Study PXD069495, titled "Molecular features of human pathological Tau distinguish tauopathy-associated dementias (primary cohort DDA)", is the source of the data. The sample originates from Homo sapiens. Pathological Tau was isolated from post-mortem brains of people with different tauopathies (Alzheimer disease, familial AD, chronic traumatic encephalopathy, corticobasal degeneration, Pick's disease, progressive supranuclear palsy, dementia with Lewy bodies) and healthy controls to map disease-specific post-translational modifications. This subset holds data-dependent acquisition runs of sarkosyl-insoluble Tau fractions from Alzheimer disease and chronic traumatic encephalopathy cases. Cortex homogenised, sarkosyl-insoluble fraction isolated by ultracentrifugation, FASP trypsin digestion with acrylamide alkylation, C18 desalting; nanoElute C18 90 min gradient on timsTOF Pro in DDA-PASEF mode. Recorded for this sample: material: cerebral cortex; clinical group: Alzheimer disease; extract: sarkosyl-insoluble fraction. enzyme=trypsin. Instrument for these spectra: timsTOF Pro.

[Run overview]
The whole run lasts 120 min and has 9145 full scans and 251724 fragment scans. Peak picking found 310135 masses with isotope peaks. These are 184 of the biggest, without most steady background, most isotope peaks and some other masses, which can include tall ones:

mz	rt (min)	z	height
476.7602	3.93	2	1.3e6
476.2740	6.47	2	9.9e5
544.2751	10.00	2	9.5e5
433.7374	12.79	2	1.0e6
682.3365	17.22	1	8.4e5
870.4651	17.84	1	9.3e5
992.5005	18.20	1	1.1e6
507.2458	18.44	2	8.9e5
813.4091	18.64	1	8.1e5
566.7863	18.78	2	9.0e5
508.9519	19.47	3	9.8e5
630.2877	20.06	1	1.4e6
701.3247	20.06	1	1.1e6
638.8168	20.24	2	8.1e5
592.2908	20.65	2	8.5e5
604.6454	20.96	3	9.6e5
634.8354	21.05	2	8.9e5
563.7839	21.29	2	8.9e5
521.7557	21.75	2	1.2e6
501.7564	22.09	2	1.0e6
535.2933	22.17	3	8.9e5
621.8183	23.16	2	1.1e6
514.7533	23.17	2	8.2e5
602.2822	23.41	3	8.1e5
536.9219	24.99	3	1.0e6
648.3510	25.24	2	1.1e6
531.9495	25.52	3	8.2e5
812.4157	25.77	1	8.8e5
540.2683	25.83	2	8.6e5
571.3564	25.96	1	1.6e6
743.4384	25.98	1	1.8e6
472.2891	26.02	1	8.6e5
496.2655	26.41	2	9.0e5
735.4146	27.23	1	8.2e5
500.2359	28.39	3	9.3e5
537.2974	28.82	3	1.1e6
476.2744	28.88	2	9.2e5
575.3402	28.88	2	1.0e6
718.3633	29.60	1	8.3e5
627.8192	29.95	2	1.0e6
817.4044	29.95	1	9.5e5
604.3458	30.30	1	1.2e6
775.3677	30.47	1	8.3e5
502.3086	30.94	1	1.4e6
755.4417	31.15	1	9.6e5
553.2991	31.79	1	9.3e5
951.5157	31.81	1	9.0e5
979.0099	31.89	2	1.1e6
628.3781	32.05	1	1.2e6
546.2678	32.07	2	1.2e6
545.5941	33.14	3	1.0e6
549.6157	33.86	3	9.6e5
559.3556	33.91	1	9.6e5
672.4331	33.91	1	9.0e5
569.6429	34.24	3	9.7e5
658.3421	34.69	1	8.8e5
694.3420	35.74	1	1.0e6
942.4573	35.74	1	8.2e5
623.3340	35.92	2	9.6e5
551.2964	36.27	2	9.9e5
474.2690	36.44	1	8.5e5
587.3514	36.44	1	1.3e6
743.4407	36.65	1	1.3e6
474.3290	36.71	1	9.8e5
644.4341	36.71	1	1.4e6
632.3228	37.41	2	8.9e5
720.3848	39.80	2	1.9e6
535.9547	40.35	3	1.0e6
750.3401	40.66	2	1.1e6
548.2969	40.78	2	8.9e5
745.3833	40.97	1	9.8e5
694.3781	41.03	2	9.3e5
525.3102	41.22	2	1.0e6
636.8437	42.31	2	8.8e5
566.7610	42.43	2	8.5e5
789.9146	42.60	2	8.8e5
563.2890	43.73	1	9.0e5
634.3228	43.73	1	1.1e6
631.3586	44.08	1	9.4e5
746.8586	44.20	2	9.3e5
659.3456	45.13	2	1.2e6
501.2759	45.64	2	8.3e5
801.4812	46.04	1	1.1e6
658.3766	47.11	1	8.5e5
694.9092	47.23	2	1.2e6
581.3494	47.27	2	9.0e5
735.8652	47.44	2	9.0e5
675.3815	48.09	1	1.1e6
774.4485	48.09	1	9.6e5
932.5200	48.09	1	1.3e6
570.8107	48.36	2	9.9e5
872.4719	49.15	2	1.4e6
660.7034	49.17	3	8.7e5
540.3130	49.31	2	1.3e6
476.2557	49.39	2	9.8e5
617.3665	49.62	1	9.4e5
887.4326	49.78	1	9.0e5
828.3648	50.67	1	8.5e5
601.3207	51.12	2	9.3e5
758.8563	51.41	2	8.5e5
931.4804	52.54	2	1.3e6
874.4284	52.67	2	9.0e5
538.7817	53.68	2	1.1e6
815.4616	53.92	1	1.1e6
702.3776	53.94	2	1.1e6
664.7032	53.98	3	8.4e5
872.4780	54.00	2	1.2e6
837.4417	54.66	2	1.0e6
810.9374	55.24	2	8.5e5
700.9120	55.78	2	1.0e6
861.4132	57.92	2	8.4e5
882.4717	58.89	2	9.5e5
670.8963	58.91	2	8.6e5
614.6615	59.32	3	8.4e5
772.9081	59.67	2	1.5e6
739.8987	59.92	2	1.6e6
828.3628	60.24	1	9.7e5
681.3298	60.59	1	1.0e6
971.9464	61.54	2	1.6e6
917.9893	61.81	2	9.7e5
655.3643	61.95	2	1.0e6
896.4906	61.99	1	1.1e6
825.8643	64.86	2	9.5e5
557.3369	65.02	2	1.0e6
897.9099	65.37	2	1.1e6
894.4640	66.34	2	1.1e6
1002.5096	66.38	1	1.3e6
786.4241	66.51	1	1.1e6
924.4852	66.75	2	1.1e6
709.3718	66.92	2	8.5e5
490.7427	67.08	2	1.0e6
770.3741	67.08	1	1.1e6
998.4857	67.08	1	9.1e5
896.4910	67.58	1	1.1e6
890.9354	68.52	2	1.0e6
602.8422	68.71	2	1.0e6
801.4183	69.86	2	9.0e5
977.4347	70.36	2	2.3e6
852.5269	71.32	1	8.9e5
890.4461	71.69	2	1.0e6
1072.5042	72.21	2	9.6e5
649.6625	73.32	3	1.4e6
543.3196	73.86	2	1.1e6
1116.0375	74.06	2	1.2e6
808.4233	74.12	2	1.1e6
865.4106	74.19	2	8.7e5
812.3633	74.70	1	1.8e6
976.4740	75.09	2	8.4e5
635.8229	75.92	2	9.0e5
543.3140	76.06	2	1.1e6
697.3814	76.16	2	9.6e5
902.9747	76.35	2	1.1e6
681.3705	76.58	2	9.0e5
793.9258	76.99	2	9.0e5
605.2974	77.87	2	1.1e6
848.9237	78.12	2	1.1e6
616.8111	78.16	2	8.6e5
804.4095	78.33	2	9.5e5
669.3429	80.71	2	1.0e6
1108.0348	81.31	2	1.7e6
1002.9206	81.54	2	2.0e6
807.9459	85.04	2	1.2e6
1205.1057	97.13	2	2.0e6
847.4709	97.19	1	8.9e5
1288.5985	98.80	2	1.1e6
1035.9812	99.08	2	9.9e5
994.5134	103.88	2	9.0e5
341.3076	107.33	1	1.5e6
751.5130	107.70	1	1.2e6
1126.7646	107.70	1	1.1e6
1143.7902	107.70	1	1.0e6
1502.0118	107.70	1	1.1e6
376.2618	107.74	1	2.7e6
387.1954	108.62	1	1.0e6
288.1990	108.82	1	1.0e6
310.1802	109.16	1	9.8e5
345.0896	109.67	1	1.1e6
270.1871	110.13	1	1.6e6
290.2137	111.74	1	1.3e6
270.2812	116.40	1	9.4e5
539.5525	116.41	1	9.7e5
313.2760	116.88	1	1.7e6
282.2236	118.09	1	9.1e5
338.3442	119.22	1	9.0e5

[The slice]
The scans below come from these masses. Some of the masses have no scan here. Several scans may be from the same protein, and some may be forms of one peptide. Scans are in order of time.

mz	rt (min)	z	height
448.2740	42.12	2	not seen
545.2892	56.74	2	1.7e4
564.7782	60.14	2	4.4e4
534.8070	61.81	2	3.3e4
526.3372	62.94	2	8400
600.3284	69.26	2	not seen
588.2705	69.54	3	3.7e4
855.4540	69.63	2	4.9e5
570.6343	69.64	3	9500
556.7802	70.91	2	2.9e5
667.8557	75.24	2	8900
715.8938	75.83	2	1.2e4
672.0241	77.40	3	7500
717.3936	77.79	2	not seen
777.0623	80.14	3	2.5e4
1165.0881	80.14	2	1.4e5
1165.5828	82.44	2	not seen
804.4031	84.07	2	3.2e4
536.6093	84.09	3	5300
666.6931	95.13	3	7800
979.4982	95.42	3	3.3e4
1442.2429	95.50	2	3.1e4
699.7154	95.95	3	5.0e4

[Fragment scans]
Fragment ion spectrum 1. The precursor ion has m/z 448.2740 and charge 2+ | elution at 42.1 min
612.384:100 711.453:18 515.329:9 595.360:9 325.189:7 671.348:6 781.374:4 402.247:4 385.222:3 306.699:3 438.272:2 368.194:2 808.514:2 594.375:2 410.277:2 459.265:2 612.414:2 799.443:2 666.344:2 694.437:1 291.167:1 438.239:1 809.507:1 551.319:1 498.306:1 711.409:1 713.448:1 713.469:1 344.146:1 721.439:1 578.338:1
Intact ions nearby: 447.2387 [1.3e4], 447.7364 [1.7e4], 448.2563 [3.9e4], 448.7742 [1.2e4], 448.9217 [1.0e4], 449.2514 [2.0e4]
Fragment assignments: y5(2+) = 306.70, internal-PIN = 325.19, y3-17 = 385.22, y3 = 402.25, internal-PINL = 438.27, y4-17 = 498.31, y4 = 515.33, y5-17 = 595.36, y5 = 612.38, y6-17 = 694.44, y6 = 711.45, y7 = 808.51
Interpretation: SPVPINLR (99%)
Protein: Dynamin-1 (DNM1, Q05193) (or a close relative)

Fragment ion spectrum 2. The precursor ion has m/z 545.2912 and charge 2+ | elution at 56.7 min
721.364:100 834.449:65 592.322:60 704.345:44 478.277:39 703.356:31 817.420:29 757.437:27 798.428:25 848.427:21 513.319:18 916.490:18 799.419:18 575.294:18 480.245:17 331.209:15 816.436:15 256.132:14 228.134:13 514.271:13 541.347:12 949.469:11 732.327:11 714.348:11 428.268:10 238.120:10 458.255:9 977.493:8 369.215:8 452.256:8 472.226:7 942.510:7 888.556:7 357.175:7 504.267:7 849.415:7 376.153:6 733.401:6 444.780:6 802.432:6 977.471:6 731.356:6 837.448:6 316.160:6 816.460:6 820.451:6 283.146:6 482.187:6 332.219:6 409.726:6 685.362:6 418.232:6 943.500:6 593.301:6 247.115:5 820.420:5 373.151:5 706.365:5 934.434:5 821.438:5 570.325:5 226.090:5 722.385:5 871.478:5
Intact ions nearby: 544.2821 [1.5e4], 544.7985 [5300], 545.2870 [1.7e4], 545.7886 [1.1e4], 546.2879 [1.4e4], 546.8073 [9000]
Fragment assignments: a3 = 228.13, b3-18 = 238.12, b3 = 256.13, y3 = 331.21, internal-LEN = 357.18, b4 = 369.22, y8-18(2+) = 458.26, y4 = 478.28, b5-18 = 480.25, y5-17 = 575.29, y5 = 592.32, y6-18 = 703.36, y6-17 = 704.35, y6 = 721.36, y7-18 = 816.44, y7-17 = 817.42, y7 = 834.45, y8-17 = 916.49
Interpretation: S(-18.01)SVLENFVGR (45%) / SS(-18.01)VLENFVGR (45%)
Protein: Dynamin-1 (DNM1, Q05193) (or a close relative)

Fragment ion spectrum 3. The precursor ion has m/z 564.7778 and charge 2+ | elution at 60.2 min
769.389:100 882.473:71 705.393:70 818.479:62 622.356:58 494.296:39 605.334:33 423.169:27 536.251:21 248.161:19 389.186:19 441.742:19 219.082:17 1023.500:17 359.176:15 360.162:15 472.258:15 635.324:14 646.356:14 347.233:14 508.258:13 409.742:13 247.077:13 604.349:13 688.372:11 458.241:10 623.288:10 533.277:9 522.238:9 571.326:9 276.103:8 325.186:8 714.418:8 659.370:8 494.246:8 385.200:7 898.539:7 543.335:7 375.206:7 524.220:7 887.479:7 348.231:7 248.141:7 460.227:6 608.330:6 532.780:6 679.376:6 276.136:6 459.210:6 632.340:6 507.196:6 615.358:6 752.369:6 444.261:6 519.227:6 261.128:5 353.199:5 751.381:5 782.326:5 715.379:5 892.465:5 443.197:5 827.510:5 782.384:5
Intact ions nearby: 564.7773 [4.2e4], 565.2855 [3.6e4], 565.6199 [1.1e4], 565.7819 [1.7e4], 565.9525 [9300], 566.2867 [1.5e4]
Fragment assignments: a2 = 219.08, b2 = 247.08, internal-QF-28 = 248.14, y2 = 248.16, internal-LM(+15.99) = 261.13, internal-M(+15.99)Q = 276.10, internal-QF = 276.14, y3 = 347.23, y6-64(2+) = 353.20, b3 = 360.16, internal-QFV = 375.21, y6(2+) = 385.20, internal-LM(+15.99)Q = 389.19, y7-64(2+) = 409.74, internal-M(+15.99)QF = 423.17, y7(2+) = 441.74, b4-64 = 443.20, y4 = 494.30, b4 = 507.20, internal-M(+15.99)QFV = 522.24, parent-64(2+) = 532.78, internal-LM(+15.99)QF = 536.25, y5-18 = 604.35, y5-17 = 605.33, y5 = 622.36, y6-64 = 705.39, y6-18 = 751.38, y6-17 = 752.37, y6 = 769.39, b6 = 782.33, y7-64 = 818.48, y7 = 882.47
Interpretation: DMLM(+15.99)QFVTK (99%)
Protein: Dynamin-1 (DNM1, Q05193)

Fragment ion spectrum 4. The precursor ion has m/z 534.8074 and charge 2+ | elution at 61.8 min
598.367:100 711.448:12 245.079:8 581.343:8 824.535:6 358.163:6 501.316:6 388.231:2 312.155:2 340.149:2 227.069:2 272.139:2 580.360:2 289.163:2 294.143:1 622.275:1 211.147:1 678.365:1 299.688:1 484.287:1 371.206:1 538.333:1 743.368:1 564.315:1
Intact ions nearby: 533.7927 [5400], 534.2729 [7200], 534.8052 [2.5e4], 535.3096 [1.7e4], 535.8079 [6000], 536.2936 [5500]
Fragment assignments: internal-IP = 211.15, b2-18 = 227.07, b2 = 245.08, y2-17 = 272.14, y2 = 289.16, y5(2+) = 299.69, b3-18 = 340.15, b3 = 358.16, y3-17 = 371.21, y3 = 388.23, y4-17 = 484.29, y4 = 501.32, y5-17 = 581.34, y5 = 598.37, y6 = 711.45, y7 = 824.54
Interpretation: EDLIPLVNR (99%)
Protein: Dynamin-1 (DNM1, Q05193)

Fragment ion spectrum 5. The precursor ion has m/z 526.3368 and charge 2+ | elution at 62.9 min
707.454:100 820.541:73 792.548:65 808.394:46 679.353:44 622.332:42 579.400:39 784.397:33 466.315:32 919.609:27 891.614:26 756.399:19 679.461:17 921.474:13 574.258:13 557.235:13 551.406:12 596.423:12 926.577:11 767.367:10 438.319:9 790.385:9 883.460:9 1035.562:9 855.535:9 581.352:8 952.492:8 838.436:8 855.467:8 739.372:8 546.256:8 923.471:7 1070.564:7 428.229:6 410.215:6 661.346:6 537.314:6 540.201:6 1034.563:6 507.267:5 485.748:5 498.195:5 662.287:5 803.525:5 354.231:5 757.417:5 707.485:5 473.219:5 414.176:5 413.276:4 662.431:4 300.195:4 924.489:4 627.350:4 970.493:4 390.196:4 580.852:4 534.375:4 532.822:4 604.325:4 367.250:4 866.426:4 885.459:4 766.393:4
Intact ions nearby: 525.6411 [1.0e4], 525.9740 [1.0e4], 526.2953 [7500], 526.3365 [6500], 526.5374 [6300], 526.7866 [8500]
Fragment assignments: b6(2+) = 354.23, b3 = 367.25, a4 = 438.32, b4 = 466.32, a5 = 551.41, b5 = 579.40, a6 = 679.46, b6 = 707.45, a7 = 792.55, b7-17 = 803.53, b7 = 820.54, a8 = 891.61, b8 = 919.61
Interpretation: RPLVLQLVN (95%)
Protein: Dynamin-1 (DNM1, Q05193)

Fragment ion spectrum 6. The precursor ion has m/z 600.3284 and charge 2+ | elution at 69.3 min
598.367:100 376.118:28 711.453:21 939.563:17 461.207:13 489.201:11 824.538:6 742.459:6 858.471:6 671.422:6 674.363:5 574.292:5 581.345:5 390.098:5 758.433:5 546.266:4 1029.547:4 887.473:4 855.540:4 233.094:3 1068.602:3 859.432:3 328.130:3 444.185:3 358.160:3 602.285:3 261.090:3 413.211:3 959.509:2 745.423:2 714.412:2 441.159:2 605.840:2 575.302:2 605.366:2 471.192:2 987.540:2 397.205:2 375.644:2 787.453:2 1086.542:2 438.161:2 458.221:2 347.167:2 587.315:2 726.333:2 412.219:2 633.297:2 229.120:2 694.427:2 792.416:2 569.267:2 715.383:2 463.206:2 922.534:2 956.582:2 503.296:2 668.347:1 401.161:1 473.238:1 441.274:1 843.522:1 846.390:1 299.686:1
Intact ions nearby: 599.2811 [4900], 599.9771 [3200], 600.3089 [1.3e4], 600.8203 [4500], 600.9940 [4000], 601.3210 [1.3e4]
Against scan 4, the neutral mass is about 131.04 Da heavier. Recurring here: that scan's y5, y5(2+), y6 and y7. Moved by the same mass: scan 4's b2 to 376.12 (b3 here), b3 to 489.20 (b4 here).
Fragment assignments: internal-DL = 229.12, a2 = 233.09, b2 = 261.09, y5(2+) = 299.69, internal-EDL = 358.16, b3 = 376.12, a4 = 461.21, b4-18 = 471.19, b4 = 489.20, a5 = 574.29, y5-17 = 581.35, y5 = 598.37, b5 = 602.29, y6-17 = 694.43, y6 = 711.45, y7 = 824.54, y8-17 = 922.53, y8 = 939.56, y9 = 1068.60
Interpretation: MEDLIPLVNR (99%)
Protein: Dynamin-1 (DNM1, Q05193)

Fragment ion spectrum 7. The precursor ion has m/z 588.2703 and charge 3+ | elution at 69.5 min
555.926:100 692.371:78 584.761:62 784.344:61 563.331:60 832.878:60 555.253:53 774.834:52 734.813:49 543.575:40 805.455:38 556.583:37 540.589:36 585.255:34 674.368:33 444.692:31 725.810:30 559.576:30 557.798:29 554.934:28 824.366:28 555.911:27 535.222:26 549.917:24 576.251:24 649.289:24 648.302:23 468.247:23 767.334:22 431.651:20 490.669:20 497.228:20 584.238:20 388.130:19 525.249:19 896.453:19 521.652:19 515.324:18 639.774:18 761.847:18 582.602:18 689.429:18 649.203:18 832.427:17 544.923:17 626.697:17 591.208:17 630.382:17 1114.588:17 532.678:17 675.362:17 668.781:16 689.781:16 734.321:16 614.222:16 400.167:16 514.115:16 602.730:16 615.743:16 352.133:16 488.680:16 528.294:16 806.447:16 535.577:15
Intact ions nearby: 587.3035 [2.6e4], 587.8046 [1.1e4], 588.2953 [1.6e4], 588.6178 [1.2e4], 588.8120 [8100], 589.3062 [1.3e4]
Fragment assignments: y9(2+) = 557.80, y4 = 563.33, parent-17(3+) = 582.60, y5-18 = 674.37, y5 = 692.37, y13-18(2+) = 774.83, y6 = 805.46, y9 = 1114.59
Interpretation: VPVGDQPPDIEFQIR and an iron(III) ion in place of three protons (+52.911 Da), position not fixed by the fragments (40%) / something else (60%)
Protein: Dynamin-1 (DNM1, Q05193), if the peptide is right

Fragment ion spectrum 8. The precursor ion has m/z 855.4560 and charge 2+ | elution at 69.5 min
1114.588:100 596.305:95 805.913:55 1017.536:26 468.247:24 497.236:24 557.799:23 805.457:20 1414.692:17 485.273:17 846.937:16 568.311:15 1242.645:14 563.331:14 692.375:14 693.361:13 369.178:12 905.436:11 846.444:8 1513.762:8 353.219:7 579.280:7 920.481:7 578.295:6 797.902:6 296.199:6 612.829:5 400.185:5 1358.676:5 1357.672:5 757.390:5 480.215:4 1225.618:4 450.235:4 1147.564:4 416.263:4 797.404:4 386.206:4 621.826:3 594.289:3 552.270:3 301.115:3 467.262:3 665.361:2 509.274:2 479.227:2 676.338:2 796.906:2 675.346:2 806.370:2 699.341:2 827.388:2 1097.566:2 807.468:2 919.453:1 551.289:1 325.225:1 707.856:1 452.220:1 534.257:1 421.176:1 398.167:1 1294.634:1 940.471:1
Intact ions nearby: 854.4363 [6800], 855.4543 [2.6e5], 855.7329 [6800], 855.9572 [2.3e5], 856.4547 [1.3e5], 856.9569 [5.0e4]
Fragment assignments: b3 = 296.20, internal-GDQ = 301.12, a4 = 325.23, b4 = 353.22, internal-PVGD = 369.18, internal-GDQP = 398.17, internal-VGDQ = 400.19, y3 = 416.26, b5-18 = 450.24, b5 = 468.25, internal-PVGDQ = 497.24, y8(2+) = 509.27, internal-PPDIE = 552.27, y9(2+) = 557.80, y4 = 563.33, a6 = 568.31, b6-18 = 578.30, b6-17 = 579.28, internal-PVGDQP = 594.29, b6 = 596.31, y10-18(2+) = 612.83, y10(2+) = 621.83, a7 = 665.36, b7-18 = 675.35, b7-17 = 676.34, y5 = 692.38, b7 = 693.36, y12-17(2+) = 699.34, y12(2+) = 707.86, y13(2+) = 757.39, y14-18(2+) = 796.91, y14-17(2+) = 797.40, y14-17(2+) iso1 = 797.90, y6 = 805.46, y14(2+) = 805.91, parent-18(2+) = 846.44, parent-17(2+) = 846.94, b9 = 905.44, y7 = 920.48, y8 = 1017.54, y9-17 = 1097.57, y9 = 1114.59, b11 = 1147.56, y10-17 = 1225.62, y10 = 1242.65, b12 = 1294.63, y11 = 1357.67, y11 iso1 = 1358.68, y12 = 1414.69, y13 = 1513.76
Interpretation: VPVGDQPPDIEFQIR (99%)
Protein: Dynamin-1 (DNM1, Q05193)

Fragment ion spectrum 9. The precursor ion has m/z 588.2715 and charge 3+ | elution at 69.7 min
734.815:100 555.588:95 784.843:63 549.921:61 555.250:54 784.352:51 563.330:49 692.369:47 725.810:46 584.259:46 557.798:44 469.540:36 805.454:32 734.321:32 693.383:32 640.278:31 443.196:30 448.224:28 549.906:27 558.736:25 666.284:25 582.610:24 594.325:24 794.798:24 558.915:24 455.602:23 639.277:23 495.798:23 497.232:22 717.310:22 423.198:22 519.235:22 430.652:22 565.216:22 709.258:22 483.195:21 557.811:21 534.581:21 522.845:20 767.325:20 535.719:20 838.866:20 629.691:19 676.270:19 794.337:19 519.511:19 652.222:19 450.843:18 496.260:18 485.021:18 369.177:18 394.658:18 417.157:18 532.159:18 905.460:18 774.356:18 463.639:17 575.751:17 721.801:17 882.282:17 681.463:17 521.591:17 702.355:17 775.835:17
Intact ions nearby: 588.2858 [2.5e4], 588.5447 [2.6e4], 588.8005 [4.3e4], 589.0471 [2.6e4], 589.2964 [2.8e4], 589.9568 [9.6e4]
Fragment assignments: y8(2+) = 535.72, y14(3+) = 555.25, y14(3+) iso1 = 555.59, y4 = 563.33, y9-17(2+) = 575.75, y9(2+) = 584.26, y10-18(2+) = 639.28, y5 = 692.37, y12(2+) = 734.32, y6 = 805.45
Interpretation: VPVGDQPPDIEFQIR with an iron(III) ion in place of three protons (+52.911 Da) (unlocalised) (40%) / something else (60%)
Protein: Dynamin-1 (DNM1, Q05193), if the peptide is right

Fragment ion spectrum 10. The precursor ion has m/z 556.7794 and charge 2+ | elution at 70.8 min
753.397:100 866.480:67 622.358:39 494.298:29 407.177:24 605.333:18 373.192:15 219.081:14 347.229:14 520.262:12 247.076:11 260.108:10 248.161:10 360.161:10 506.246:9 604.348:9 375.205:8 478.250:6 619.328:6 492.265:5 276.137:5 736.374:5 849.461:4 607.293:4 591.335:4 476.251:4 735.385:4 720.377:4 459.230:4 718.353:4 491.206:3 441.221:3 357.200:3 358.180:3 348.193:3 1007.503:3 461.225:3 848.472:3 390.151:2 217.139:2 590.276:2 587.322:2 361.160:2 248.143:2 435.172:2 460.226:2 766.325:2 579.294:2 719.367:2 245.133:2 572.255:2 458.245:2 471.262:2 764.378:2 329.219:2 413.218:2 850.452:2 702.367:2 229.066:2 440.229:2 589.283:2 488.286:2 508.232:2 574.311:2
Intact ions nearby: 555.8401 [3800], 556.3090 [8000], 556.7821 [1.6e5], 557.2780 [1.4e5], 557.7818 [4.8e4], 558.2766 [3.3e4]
Against scan 3, this peptide measures about 16.00 Da lighter. Shared peaks include that scan's b2, b3, y2, y3, y4 and y5. Shifted by that mass: that scan's b4 to 491.21, b6 to 766.33, y6 to 753.40, y7 to 866.48.
Fragment assignments: internal-ML-28 = 217.14, a2 = 219.08, b2-18 = 229.07, internal-ML = 245.13, b2 = 247.08, y2 = 248.16, internal-MQ = 260.11, internal-QF = 276.14, y3-18 = 329.22, y3 = 347.23, internal-FVT = 348.19, b3 = 360.16, internal-LMQ = 373.19, internal-QFV = 375.21, internal-MQF = 407.18, internal-QFVT = 476.25, b4 = 491.21, y4 = 494.30, internal-MQFV = 506.25, internal-LMQF = 520.26, y5-18 = 604.35, y5-17 = 605.33, y5 = 622.36, y6-18 = 735.39, y6-17 = 736.37, y6 = 753.40, b6 = 766.33, y7-18 = 848.47, y7-17 = 849.46, y7 = 866.48
Interpretation: DMLMQFVTK (99%)
Protein: Dynamin-1 (DNM1, Q05193)

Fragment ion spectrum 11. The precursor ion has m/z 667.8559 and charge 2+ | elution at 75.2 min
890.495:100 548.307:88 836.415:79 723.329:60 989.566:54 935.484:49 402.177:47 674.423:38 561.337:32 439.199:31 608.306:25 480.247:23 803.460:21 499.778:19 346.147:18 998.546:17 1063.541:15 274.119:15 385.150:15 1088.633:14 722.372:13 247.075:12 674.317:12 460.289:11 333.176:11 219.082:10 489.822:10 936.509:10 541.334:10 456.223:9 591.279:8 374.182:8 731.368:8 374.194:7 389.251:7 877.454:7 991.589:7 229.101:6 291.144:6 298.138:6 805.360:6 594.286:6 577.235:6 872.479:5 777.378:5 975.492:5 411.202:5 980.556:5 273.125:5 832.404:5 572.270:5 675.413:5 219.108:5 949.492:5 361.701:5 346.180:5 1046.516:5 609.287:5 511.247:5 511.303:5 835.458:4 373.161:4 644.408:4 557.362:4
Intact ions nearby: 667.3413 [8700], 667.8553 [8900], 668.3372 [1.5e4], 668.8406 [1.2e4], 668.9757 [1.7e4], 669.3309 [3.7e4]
Fragment assignments: a2 = 219.08, b2 = 247.08, b3 = 346.15, y3 = 389.25, y4 = 460.29, y5 = 561.34, y6 = 674.42, y7 = 803.46, y8-18 = 872.48, y8 = 890.50, y9 = 989.57, y10 = 1088.63
Interpretation: DMVVSELTATIR (99%)
Protein: a variant or close relative of Dynamin-1 (DNM1, Q05193)

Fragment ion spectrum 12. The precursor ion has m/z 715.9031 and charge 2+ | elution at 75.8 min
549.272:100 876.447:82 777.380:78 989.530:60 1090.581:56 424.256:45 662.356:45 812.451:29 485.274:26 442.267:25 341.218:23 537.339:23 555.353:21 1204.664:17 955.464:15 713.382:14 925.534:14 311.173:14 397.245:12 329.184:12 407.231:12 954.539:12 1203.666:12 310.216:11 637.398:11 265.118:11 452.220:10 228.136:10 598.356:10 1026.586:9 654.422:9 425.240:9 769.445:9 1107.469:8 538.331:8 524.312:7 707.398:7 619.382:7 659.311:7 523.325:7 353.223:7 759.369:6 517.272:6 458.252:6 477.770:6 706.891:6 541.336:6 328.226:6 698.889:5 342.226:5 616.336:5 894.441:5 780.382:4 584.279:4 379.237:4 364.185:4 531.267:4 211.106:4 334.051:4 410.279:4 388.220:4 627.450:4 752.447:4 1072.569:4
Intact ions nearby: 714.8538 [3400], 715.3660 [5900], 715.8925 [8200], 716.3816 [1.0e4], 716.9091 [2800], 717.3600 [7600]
Fragment assignments: b2-17 = 211.11, b2 = 228.14, internal-LTL-18 = 310.22, internal-NLT-18 = 311.17, internal-LTL = 328.23, internal-NLT = 329.18, b3 = 341.22, y4-64 = 388.22, b4-18 = 424.26, b4-17 = 425.24, b4 = 442.27, y4 = 452.22, y5-64 = 485.27, y5-18 = 531.27, b5-18 = 537.34, b5-17 = 538.33, y5 = 549.27, b5 = 555.35, y6-64 = 598.36, b6-17 = 637.40, b6 = 654.42, y6 = 662.36, parent-18(2+) = 706.89, parent-17(2+) = 707.40, y7-64 = 713.38, y7-18 = 759.37, b7 = 769.45, y7 = 777.38, y8-64 = 812.45, y8 = 876.45, y9-64 = 925.53, y9 = 989.53, y10-64 = 1026.59, y10-18 = 1072.57, y10 = 1090.58, y11 = 1203.67, y11 iso1 = 1204.66
Interpretation: LNLTLVDLPGM(+15.99)TK (70%) / LNLTLVDLP(+15.99)GMTK (30%)
Protein: Dynamin-1 (DNM1, Q05193)

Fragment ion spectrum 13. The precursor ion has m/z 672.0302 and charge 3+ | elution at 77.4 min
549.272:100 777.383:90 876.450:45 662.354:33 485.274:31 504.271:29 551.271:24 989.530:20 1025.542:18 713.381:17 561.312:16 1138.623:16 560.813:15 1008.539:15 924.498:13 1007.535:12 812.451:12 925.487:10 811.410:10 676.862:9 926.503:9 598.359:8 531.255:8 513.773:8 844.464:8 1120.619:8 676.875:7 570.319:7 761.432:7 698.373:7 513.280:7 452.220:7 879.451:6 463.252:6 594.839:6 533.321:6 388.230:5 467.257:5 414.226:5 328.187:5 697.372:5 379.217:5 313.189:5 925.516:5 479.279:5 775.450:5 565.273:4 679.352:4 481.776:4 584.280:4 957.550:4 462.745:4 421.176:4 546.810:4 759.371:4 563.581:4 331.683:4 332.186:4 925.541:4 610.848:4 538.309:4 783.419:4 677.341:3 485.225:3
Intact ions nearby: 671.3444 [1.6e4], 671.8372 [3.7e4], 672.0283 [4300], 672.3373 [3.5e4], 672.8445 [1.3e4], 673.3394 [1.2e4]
Fragment assignments: internal-LVD = 328.19, y6(2+) = 331.68, y4 = 452.22, b8(2+) = 462.75, y5-64 = 485.27, b9-18(2+) = 504.27, b9(2+) = 513.28, y5-18 = 531.26, y5 = 549.27, b10-18(2+) = 560.81, b10-17(2+) = 561.31, b5 = 584.28, y6-64 = 598.36, b11-17(2+) = 610.85, y6 = 662.35, b12(2+) = 676.86, b6-18 = 679.35, b6 = 697.37, y7-64 = 713.38, y7-18 = 759.37, y7 = 777.38, a7 = 783.42, b7 = 811.41, y8-64 = 812.45, y8 = 876.45, b8 = 924.50, b17-18(2+) = 925.49, y9-64 = 925.54, y9 = 989.53, b9-18 = 1007.54, b9-18 iso1 = 1008.54, b9 = 1025.54, b10-18 = 1120.62, b10 = 1138.62
Interpretation: YSPHVLNLTLVDLPGM(+15.99)TK (65%) / YSPHVLNLTLVDLP(+15.99)GMTK (35%)
Protein: Dynamin-1 (DNM1, Q05193)

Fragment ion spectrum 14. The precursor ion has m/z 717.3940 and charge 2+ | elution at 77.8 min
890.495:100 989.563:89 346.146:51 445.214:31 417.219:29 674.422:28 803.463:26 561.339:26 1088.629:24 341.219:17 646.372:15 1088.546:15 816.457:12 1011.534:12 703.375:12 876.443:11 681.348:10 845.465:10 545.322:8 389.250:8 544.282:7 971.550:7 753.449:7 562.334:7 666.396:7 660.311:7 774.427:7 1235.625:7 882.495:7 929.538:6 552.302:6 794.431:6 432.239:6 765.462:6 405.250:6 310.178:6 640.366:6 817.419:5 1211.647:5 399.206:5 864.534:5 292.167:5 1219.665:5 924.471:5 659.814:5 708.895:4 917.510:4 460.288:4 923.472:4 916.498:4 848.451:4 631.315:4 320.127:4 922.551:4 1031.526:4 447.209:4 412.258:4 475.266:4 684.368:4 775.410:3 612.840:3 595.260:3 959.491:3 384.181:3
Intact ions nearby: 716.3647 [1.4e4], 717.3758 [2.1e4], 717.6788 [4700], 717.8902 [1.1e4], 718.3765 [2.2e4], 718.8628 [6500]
Compared with scan 11, this peptide measures about 99.08 Da heavier. The peaks in common include scan 11's y3, y4, y5, y6, y7, y8, y9 and y10. Moved by the same mass: that scan's b2 to 346.15 (b3 here), b3 to 445.21 (b4 here).
Fragment assignments: b3 = 346.15, y3 = 389.25, a4 = 417.22, b4 = 445.21, y4 = 460.29, b5 = 544.28, y5 = 561.34, b6 = 631.32, y6 = 674.42, y7 = 803.46, y8 = 890.50, y9-18 = 971.55, y9 = 989.56, y10 = 1088.63, y11 = 1219.67
Interpretation: VDMVVSELTATIR (99%)
Protein: a variant or close relative of Dynamin-1 (DNM1, Q05193)

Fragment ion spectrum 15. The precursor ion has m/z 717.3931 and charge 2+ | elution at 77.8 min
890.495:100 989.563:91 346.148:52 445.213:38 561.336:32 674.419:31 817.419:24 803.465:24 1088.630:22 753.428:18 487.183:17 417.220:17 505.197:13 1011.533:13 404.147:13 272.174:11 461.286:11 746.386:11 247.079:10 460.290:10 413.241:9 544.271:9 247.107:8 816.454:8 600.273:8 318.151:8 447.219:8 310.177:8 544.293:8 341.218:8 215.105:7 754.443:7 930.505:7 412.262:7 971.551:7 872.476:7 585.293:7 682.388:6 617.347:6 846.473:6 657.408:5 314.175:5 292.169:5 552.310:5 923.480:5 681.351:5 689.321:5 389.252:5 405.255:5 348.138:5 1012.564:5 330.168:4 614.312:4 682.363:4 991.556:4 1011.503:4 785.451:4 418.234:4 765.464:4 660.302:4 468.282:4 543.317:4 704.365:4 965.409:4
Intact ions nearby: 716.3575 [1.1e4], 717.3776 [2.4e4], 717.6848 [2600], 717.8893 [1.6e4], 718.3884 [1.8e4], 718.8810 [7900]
The same precursor as scan 14 and at about the same time. Recurring here: that scan's y3, y4, y5, y6, y7, y8, y9 and y10.
Fragment assignments: b2 = 215.11, a3 = 318.15, internal-SEL = 330.17, b3 = 346.15, y3 = 389.25, a4 = 417.22, b4 = 445.21, y4 = 460.29, y5 = 561.34, y6 = 674.42, y7-18 = 785.45, y7 = 803.47, y8-18 = 872.48, y8 = 890.50, y9-18 = 971.55, y9 = 989.56, y10 = 1088.63
Interpretation: VDMVVSELTATIR (99%)
Protein: a variant or close relative of Dynamin-1 (DNM1, Q05193)

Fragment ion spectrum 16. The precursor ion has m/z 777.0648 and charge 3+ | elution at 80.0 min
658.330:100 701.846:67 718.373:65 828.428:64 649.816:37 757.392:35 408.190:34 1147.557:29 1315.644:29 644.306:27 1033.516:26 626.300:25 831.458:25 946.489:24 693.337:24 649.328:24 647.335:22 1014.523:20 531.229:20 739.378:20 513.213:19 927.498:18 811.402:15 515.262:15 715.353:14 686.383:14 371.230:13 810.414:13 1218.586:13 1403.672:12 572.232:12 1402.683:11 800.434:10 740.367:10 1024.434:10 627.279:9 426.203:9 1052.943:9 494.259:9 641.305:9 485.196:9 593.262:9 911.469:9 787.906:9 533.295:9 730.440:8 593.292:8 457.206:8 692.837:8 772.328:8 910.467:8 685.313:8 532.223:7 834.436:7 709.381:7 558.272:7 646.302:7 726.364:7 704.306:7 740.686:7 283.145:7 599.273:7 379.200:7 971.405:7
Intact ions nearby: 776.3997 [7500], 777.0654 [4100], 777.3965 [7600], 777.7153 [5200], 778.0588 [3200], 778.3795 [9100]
Fragment assignments: internal-LAVS = 371.23, internal-PANSD = 485.20, b4-18 = 513.21, internal-NC(+71.04)LI = 515.26, b4 = 531.23, y5 = 533.30, b5-18 = 626.30, b5-17 = 627.28, b5 = 644.31, y6 = 647.34, y13-18(2+) = 649.33, y13-17(2+) = 649.82, y13(2+) = 658.33, y14-18(2+) = 692.84, y14-17(2+) = 693.34, y14(2+) = 701.85, y7 = 718.37, b6-18 = 739.38, b6-17 = 740.37, b6 = 757.39, a7 = 800.43, b7-18 = 810.41, b7-17 = 811.40, b7 = 828.43, y8 = 831.46, y17-18(2+) = 834.44, b8-17 = 910.47, b8-17 iso1 = 911.47, b8 = 927.50, y9 = 946.49, b9 = 1014.52, y10 = 1033.52, y11 = 1147.56, y12 = 1218.59, y13 = 1315.64, y14 = 1402.68
Interpretation: ENC(+71.04)LILAVSPANSDLANSDALK (99%)
Protein: Dynamin-1 (DNM1, Q05193)

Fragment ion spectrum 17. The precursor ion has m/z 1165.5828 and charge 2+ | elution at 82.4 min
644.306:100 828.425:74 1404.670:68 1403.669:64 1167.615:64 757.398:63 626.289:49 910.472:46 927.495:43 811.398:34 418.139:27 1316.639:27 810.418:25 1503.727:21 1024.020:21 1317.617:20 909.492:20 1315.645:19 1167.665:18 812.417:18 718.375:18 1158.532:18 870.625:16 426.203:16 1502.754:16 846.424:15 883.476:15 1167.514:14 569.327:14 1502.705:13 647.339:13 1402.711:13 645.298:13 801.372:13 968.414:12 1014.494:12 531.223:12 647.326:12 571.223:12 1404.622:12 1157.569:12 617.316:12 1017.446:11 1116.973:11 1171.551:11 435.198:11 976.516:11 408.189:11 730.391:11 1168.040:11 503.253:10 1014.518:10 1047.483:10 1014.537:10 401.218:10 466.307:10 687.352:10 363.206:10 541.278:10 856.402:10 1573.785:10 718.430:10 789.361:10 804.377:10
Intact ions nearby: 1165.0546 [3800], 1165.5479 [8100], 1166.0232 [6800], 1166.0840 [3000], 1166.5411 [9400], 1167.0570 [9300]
Against scan 16, this peptide measures about 0.98 Da heavier. The peaks in common include scan 16's b4, b5, b6, b7, b8, b9, y6 and y7. Moved by the same mass: scan 16's y13 to 1316.64, y14 to 1403.67.
Fragment assignments: b3 = 418.14, b4 = 531.22, b5-18 = 626.29, b5 = 644.31, y6 = 647.34, y7 = 718.38, b6 = 757.40, b7-18 = 810.42, b7-17 = 811.40, b7 = 828.43, b8-18 = 909.49, b8-17 = 910.47, b8 = 927.50, b9 = 1014.54, y13 = 1316.64, y14 = 1403.67, y14 iso1 = 1404.67, y15 = 1502.75, y16 = 1573.79
Interpretation: ENC(+71.04)LILAVSPAN(+0.98)SDLANSDALK (75%) / something else (25%)
Protein: Dynamin-1 (DNM1, Q05193), if the peptide is right

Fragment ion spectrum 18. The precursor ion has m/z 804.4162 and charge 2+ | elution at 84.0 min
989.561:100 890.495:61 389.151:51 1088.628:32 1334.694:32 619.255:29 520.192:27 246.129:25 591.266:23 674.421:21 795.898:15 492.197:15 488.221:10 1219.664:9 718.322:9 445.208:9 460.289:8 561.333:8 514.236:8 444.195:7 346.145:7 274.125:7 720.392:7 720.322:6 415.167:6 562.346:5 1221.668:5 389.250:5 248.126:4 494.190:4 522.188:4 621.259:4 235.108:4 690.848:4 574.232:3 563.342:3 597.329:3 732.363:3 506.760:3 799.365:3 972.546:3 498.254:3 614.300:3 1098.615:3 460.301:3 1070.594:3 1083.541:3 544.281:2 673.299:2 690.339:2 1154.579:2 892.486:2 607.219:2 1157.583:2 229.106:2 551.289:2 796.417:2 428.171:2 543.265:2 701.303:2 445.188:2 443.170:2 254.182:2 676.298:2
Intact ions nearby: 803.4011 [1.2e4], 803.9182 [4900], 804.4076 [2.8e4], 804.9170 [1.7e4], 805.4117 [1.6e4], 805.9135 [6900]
Relative to scan 14, this peptide measures about 174.04 Da heavier. Shared peaks include that scan's y3, y4, y5, y6, y8, y9, y10 and y11. Moved by the same mass: scan 14's b3 to 520.19 (b4 here), b4 to 619.26 (b5 here), b5 to 718.32 (b6 here).
Fragment assignments: a2 = 246.13, b2 = 274.13, internal-VDM = 346.15, b3 = 389.15, y3 = 389.25, internal-VDMV = 445.21, y4 = 460.29, a4 = 492.20, b4 = 520.19, y5 = 561.33, a5 = 591.27, b5 = 619.26, y6 = 674.42, b6 = 718.32, parent-17(2+) = 795.90, y8 = 890.50, y9-17 = 972.55, y9 = 989.56, y10 = 1088.63, y11 = 1219.66, y12 = 1334.69
Interpretation: C(+71.04)VDMVVSELTATIR (99%)
Protein: a variant or close relative of Dynamin-1 (DNM1, Q05193)

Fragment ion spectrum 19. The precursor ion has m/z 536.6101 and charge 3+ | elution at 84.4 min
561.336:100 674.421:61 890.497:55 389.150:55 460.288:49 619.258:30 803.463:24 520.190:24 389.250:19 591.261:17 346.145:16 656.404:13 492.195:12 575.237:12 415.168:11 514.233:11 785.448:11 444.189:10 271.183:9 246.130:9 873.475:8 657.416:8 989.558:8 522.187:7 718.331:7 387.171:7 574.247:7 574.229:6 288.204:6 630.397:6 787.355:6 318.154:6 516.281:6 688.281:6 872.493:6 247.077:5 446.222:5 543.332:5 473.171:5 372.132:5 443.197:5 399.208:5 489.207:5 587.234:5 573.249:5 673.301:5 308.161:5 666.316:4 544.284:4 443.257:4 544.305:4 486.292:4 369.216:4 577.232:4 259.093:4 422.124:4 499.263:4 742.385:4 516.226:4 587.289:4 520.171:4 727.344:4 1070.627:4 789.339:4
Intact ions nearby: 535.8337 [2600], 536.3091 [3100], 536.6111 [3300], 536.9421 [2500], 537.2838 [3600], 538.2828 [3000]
The same neutral mass as scan 18, in a different charge state and at about the same time. Recurring here: that scan's b5, b6, y3, y4, y5, y6, y8 and y9.
Fragment assignments: a2 = 246.13, internal-DM = 247.08, y2 = 288.20, internal-VDM = 346.15, b3 = 389.15, y3 = 389.25, y4-17 = 443.26, y4 = 460.29, a4 = 492.20, b4 = 520.19, y5-18 = 543.33, y5-17 = 544.31, y5 = 561.34, a5 = 591.26, b5 = 619.26, y6-18 = 656.40, y6 = 674.42, b6 = 718.33, y7-18 = 785.45, b7-18 = 787.36, y7 = 803.46, y8-18 = 872.49, y8-17 = 873.48, y8 = 890.50, y9 = 989.56, y10-18 = 1070.63
Interpretation: C(+71.04)VDMVVSELTATIR (99%)
Protein: a variant or close relative of Dynamin-1 (DNM1, Q05193)

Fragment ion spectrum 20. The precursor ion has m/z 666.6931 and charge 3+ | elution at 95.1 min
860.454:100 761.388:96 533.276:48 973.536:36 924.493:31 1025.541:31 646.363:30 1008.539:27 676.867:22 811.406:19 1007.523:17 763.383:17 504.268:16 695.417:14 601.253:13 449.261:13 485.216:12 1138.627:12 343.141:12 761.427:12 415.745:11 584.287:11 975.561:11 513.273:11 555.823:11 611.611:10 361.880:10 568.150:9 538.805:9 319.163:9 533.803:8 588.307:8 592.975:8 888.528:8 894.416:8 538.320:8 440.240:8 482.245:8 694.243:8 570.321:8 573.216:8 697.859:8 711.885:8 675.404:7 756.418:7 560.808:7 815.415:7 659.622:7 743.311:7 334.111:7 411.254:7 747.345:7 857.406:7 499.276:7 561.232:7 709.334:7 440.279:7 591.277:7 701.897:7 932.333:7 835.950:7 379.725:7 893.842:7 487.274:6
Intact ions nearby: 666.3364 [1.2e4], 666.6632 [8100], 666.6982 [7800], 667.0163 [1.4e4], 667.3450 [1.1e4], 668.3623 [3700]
Fragment assignments: b4 = 485.22, y9(2+) = 487.27, b9-18(2+) = 504.27, b9(2+) = 513.27, y5 = 533.28, b10-18(2+) = 560.81, b5 = 584.29, y6 = 646.36, b12(2+) = 676.87, y7 = 761.39, b7 = 811.41, y8 = 860.45, b8 = 924.49, y9 = 973.54, b9-18 = 1007.52, b9 = 1025.54, b10 = 1138.63
Interpretation: YSPHVLNLTLVDLPGMTK (99%)
Protein: Dynamin-1 (DNM1, Q05193)

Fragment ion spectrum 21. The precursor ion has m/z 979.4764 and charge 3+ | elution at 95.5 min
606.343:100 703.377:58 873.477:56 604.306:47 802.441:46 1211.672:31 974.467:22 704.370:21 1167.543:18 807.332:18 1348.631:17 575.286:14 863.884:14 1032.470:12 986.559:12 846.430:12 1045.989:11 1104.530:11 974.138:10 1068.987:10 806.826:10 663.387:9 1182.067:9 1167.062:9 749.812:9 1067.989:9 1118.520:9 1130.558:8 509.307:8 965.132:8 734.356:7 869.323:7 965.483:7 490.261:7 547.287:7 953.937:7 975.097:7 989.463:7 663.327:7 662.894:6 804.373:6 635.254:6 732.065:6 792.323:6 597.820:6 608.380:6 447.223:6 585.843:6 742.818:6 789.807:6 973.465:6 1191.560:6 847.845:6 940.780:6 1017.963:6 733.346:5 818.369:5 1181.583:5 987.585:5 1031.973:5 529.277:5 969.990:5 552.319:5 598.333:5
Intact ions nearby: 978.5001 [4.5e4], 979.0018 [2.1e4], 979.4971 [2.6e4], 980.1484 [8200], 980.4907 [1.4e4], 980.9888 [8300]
Fragment assignments: y5 = 490.26, internal-PQIAV = 509.31, y6-18 = 529.28, y6 = 547.29, b5 = 575.29, y13-17(2+) = 597.82, y7 = 604.31, y13(2+) = 606.34, internal-PQIAVV = 608.38, y14(2+) = 662.89, y8 = 703.38, b7 = 733.35, y9 = 802.44, b8 = 846.43, y10 = 873.48, parent-18(3+) = 973.47, y11 = 986.56, y21(2+) = 1045.99, y24(2+) = 1181.58, y13 = 1211.67
Interpretation: LQDAFSAIGQNADLDLPQIAVVGGQSAGK and an iron(III) ion in place of three protons (+52.911 Da), position not fixed by the fragments (40%) / something else (60%)
Protein: Dynamin-1 (DNM1, Q05193), if the peptide is right

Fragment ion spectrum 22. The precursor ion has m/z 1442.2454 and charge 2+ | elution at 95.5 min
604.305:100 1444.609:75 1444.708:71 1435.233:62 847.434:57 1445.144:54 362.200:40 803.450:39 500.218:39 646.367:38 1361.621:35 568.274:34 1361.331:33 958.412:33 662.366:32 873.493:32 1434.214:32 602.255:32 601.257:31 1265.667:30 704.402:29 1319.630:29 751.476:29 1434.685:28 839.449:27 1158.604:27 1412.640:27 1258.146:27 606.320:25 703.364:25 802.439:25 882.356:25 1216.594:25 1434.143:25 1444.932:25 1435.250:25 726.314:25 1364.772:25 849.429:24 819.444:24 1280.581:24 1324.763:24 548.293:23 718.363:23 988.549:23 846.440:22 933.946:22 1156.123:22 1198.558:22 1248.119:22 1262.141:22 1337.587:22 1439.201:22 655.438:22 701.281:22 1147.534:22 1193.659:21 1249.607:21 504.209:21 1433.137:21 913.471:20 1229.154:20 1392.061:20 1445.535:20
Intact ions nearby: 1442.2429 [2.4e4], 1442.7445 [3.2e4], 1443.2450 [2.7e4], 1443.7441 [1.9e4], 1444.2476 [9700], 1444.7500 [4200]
Fragment assignments: y4 = 362.20, y7 = 604.31, y8 = 703.36, y9 = 802.44, b8 = 846.44, y10 = 873.49, y13-18 = 1193.66, b12 = 1216.59, y14 = 1324.76, b14 = 1444.71
Interpretation: LQDAFSAIGQNADLDLPQIAVVGGQSAGK (90%)
Protein: Dynamin-1 (DNM1, Q05193)

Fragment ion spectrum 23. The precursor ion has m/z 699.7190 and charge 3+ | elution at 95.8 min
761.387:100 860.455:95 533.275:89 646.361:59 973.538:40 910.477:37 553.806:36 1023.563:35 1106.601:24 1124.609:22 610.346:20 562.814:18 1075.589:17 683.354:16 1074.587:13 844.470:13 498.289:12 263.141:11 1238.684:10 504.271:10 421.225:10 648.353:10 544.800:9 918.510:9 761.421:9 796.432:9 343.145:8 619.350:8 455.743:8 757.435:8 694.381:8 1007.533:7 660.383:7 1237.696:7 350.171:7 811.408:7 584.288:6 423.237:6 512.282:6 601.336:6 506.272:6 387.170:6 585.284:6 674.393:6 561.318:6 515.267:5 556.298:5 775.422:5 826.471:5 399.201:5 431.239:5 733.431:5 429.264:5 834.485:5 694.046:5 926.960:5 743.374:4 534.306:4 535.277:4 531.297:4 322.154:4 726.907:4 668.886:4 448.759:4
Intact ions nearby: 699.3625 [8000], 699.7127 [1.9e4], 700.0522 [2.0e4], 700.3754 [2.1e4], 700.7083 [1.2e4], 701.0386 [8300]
Relative to scan 20, this peptide measures about 99.08 Da heavier. Recurring here: that scan's y5, y6, y7, y8 and y9. Shifted by that mass: that scan's b4 to 584.29 (b5 here), b5 to 683.35 (b6 here), b7 to 910.48 (b8 here), b8 to 1023.56 (b9 here), b9 to 1124.61 (b10 here).
Fragment assignments: b2 = 263.14, internal-SPH = 322.15, b3 = 350.17, internal-PGMT = 387.17, b8(2+) = 455.74, b9(2+) = 512.28, y5-18 = 515.27, y5 = 533.28, b10-18(2+) = 553.81, internal-PHVLN = 561.32, b10(2+) = 562.81, b5 = 584.29, b11-18(2+) = 610.35, b11(2+) = 619.35, y6 = 646.36, b12(2+) = 668.89, b6 = 683.35, parent-17(3+) = 694.05, parent-17(3+) iso1 = 694.38, y7-18 = 743.37, y14(2+) = 757.44, y7 = 761.39, b7 = 796.43, y8 = 860.46, b8 = 910.48, y9 = 973.54, b9 = 1023.56, y10 = 1074.59, y10 iso1 = 1075.59, b10-18 = 1106.60, b10 = 1124.61, b11 = 1237.70
Interpretation: VYSPHVLNLTLVDLPGMTK (99%)
Protein: Dynamin-1 (DNM1, Q05193)

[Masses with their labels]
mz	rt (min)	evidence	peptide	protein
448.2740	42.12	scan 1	SPVPINLR	DNM1 (or a close relative)
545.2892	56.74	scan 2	S(-18.01)SVLENFVGR (site uncertain)	DNM1 (or a close relative)
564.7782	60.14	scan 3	DMLM(+15.99)QFVTK	DNM1
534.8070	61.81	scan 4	EDLIPLVNR	DNM1
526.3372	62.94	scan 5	RPLVLQLVN	DNM1
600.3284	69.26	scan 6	MEDLIPLVNR	DNM1
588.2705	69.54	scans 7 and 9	VPVGDQPPDIEFQIR plus an iron(III) ion in place of three protons (+52.911 Da), site not determined (only a guess)	DNM1, if the peptide is right
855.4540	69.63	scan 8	VPVGDQPPDIEFQIR	DNM1
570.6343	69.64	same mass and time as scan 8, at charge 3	VPVGDQPPDIEFQIR	DNM1
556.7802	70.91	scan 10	DMLMQFVTK	DNM1
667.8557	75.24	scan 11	DMVVSELTATIR	a variant or close relative of DNM1
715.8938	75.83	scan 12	LNLTLVDLPGM(+15.99)TK (site uncertain)	DNM1
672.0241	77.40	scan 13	YSPHVLNLTLVDLPGM(+15.99)TK (site uncertain)	DNM1
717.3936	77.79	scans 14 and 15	VDMVVSELTATIR	a variant or close relative of DNM1
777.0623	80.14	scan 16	ENC(+71.04)LILAVSPANSDLANSDALK	DNM1
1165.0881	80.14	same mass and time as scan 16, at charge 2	ENC(+71.04)LILAVSPANSDLANSDALK	DNM1
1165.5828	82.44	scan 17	ENC(+71.04)LILAVSPAN(+0.98)SDLANSDALK (uncertain)	DNM1, if the peptide is right
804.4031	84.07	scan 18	C(+71.04)VDMVVSELTATIR	a variant or close relative of DNM1
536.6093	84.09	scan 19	C(+71.04)VDMVVSELTATIR	a variant or close relative of DNM1
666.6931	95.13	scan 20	YSPHVLNLTLVDLPGMTK	DNM1
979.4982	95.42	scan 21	LQDAFSAIGQNADLDLPQIAVVGGQSAGK with an iron(III) ion in place of three protons (+52.911 Da); the site is not settled (only a guess)	DNM1, if the peptide is right
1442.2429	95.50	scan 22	LQDAFSAIGQNADLDLPQIAVVGGQSAGK	DNM1
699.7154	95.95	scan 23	VYSPHVLNLTLVDLPGMTK	DNM1

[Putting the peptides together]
- Scans 1, 2, 3, 4, 5, 6, 8, 10, 11, 12, 13, 14, 15, 16, 18, 19, 20, 22 and 23: 15 peptides of Dynamin-1 (DNM1, Q05193) or of its close relatives. Scans 7, 9, 17 and 21 may belong here too.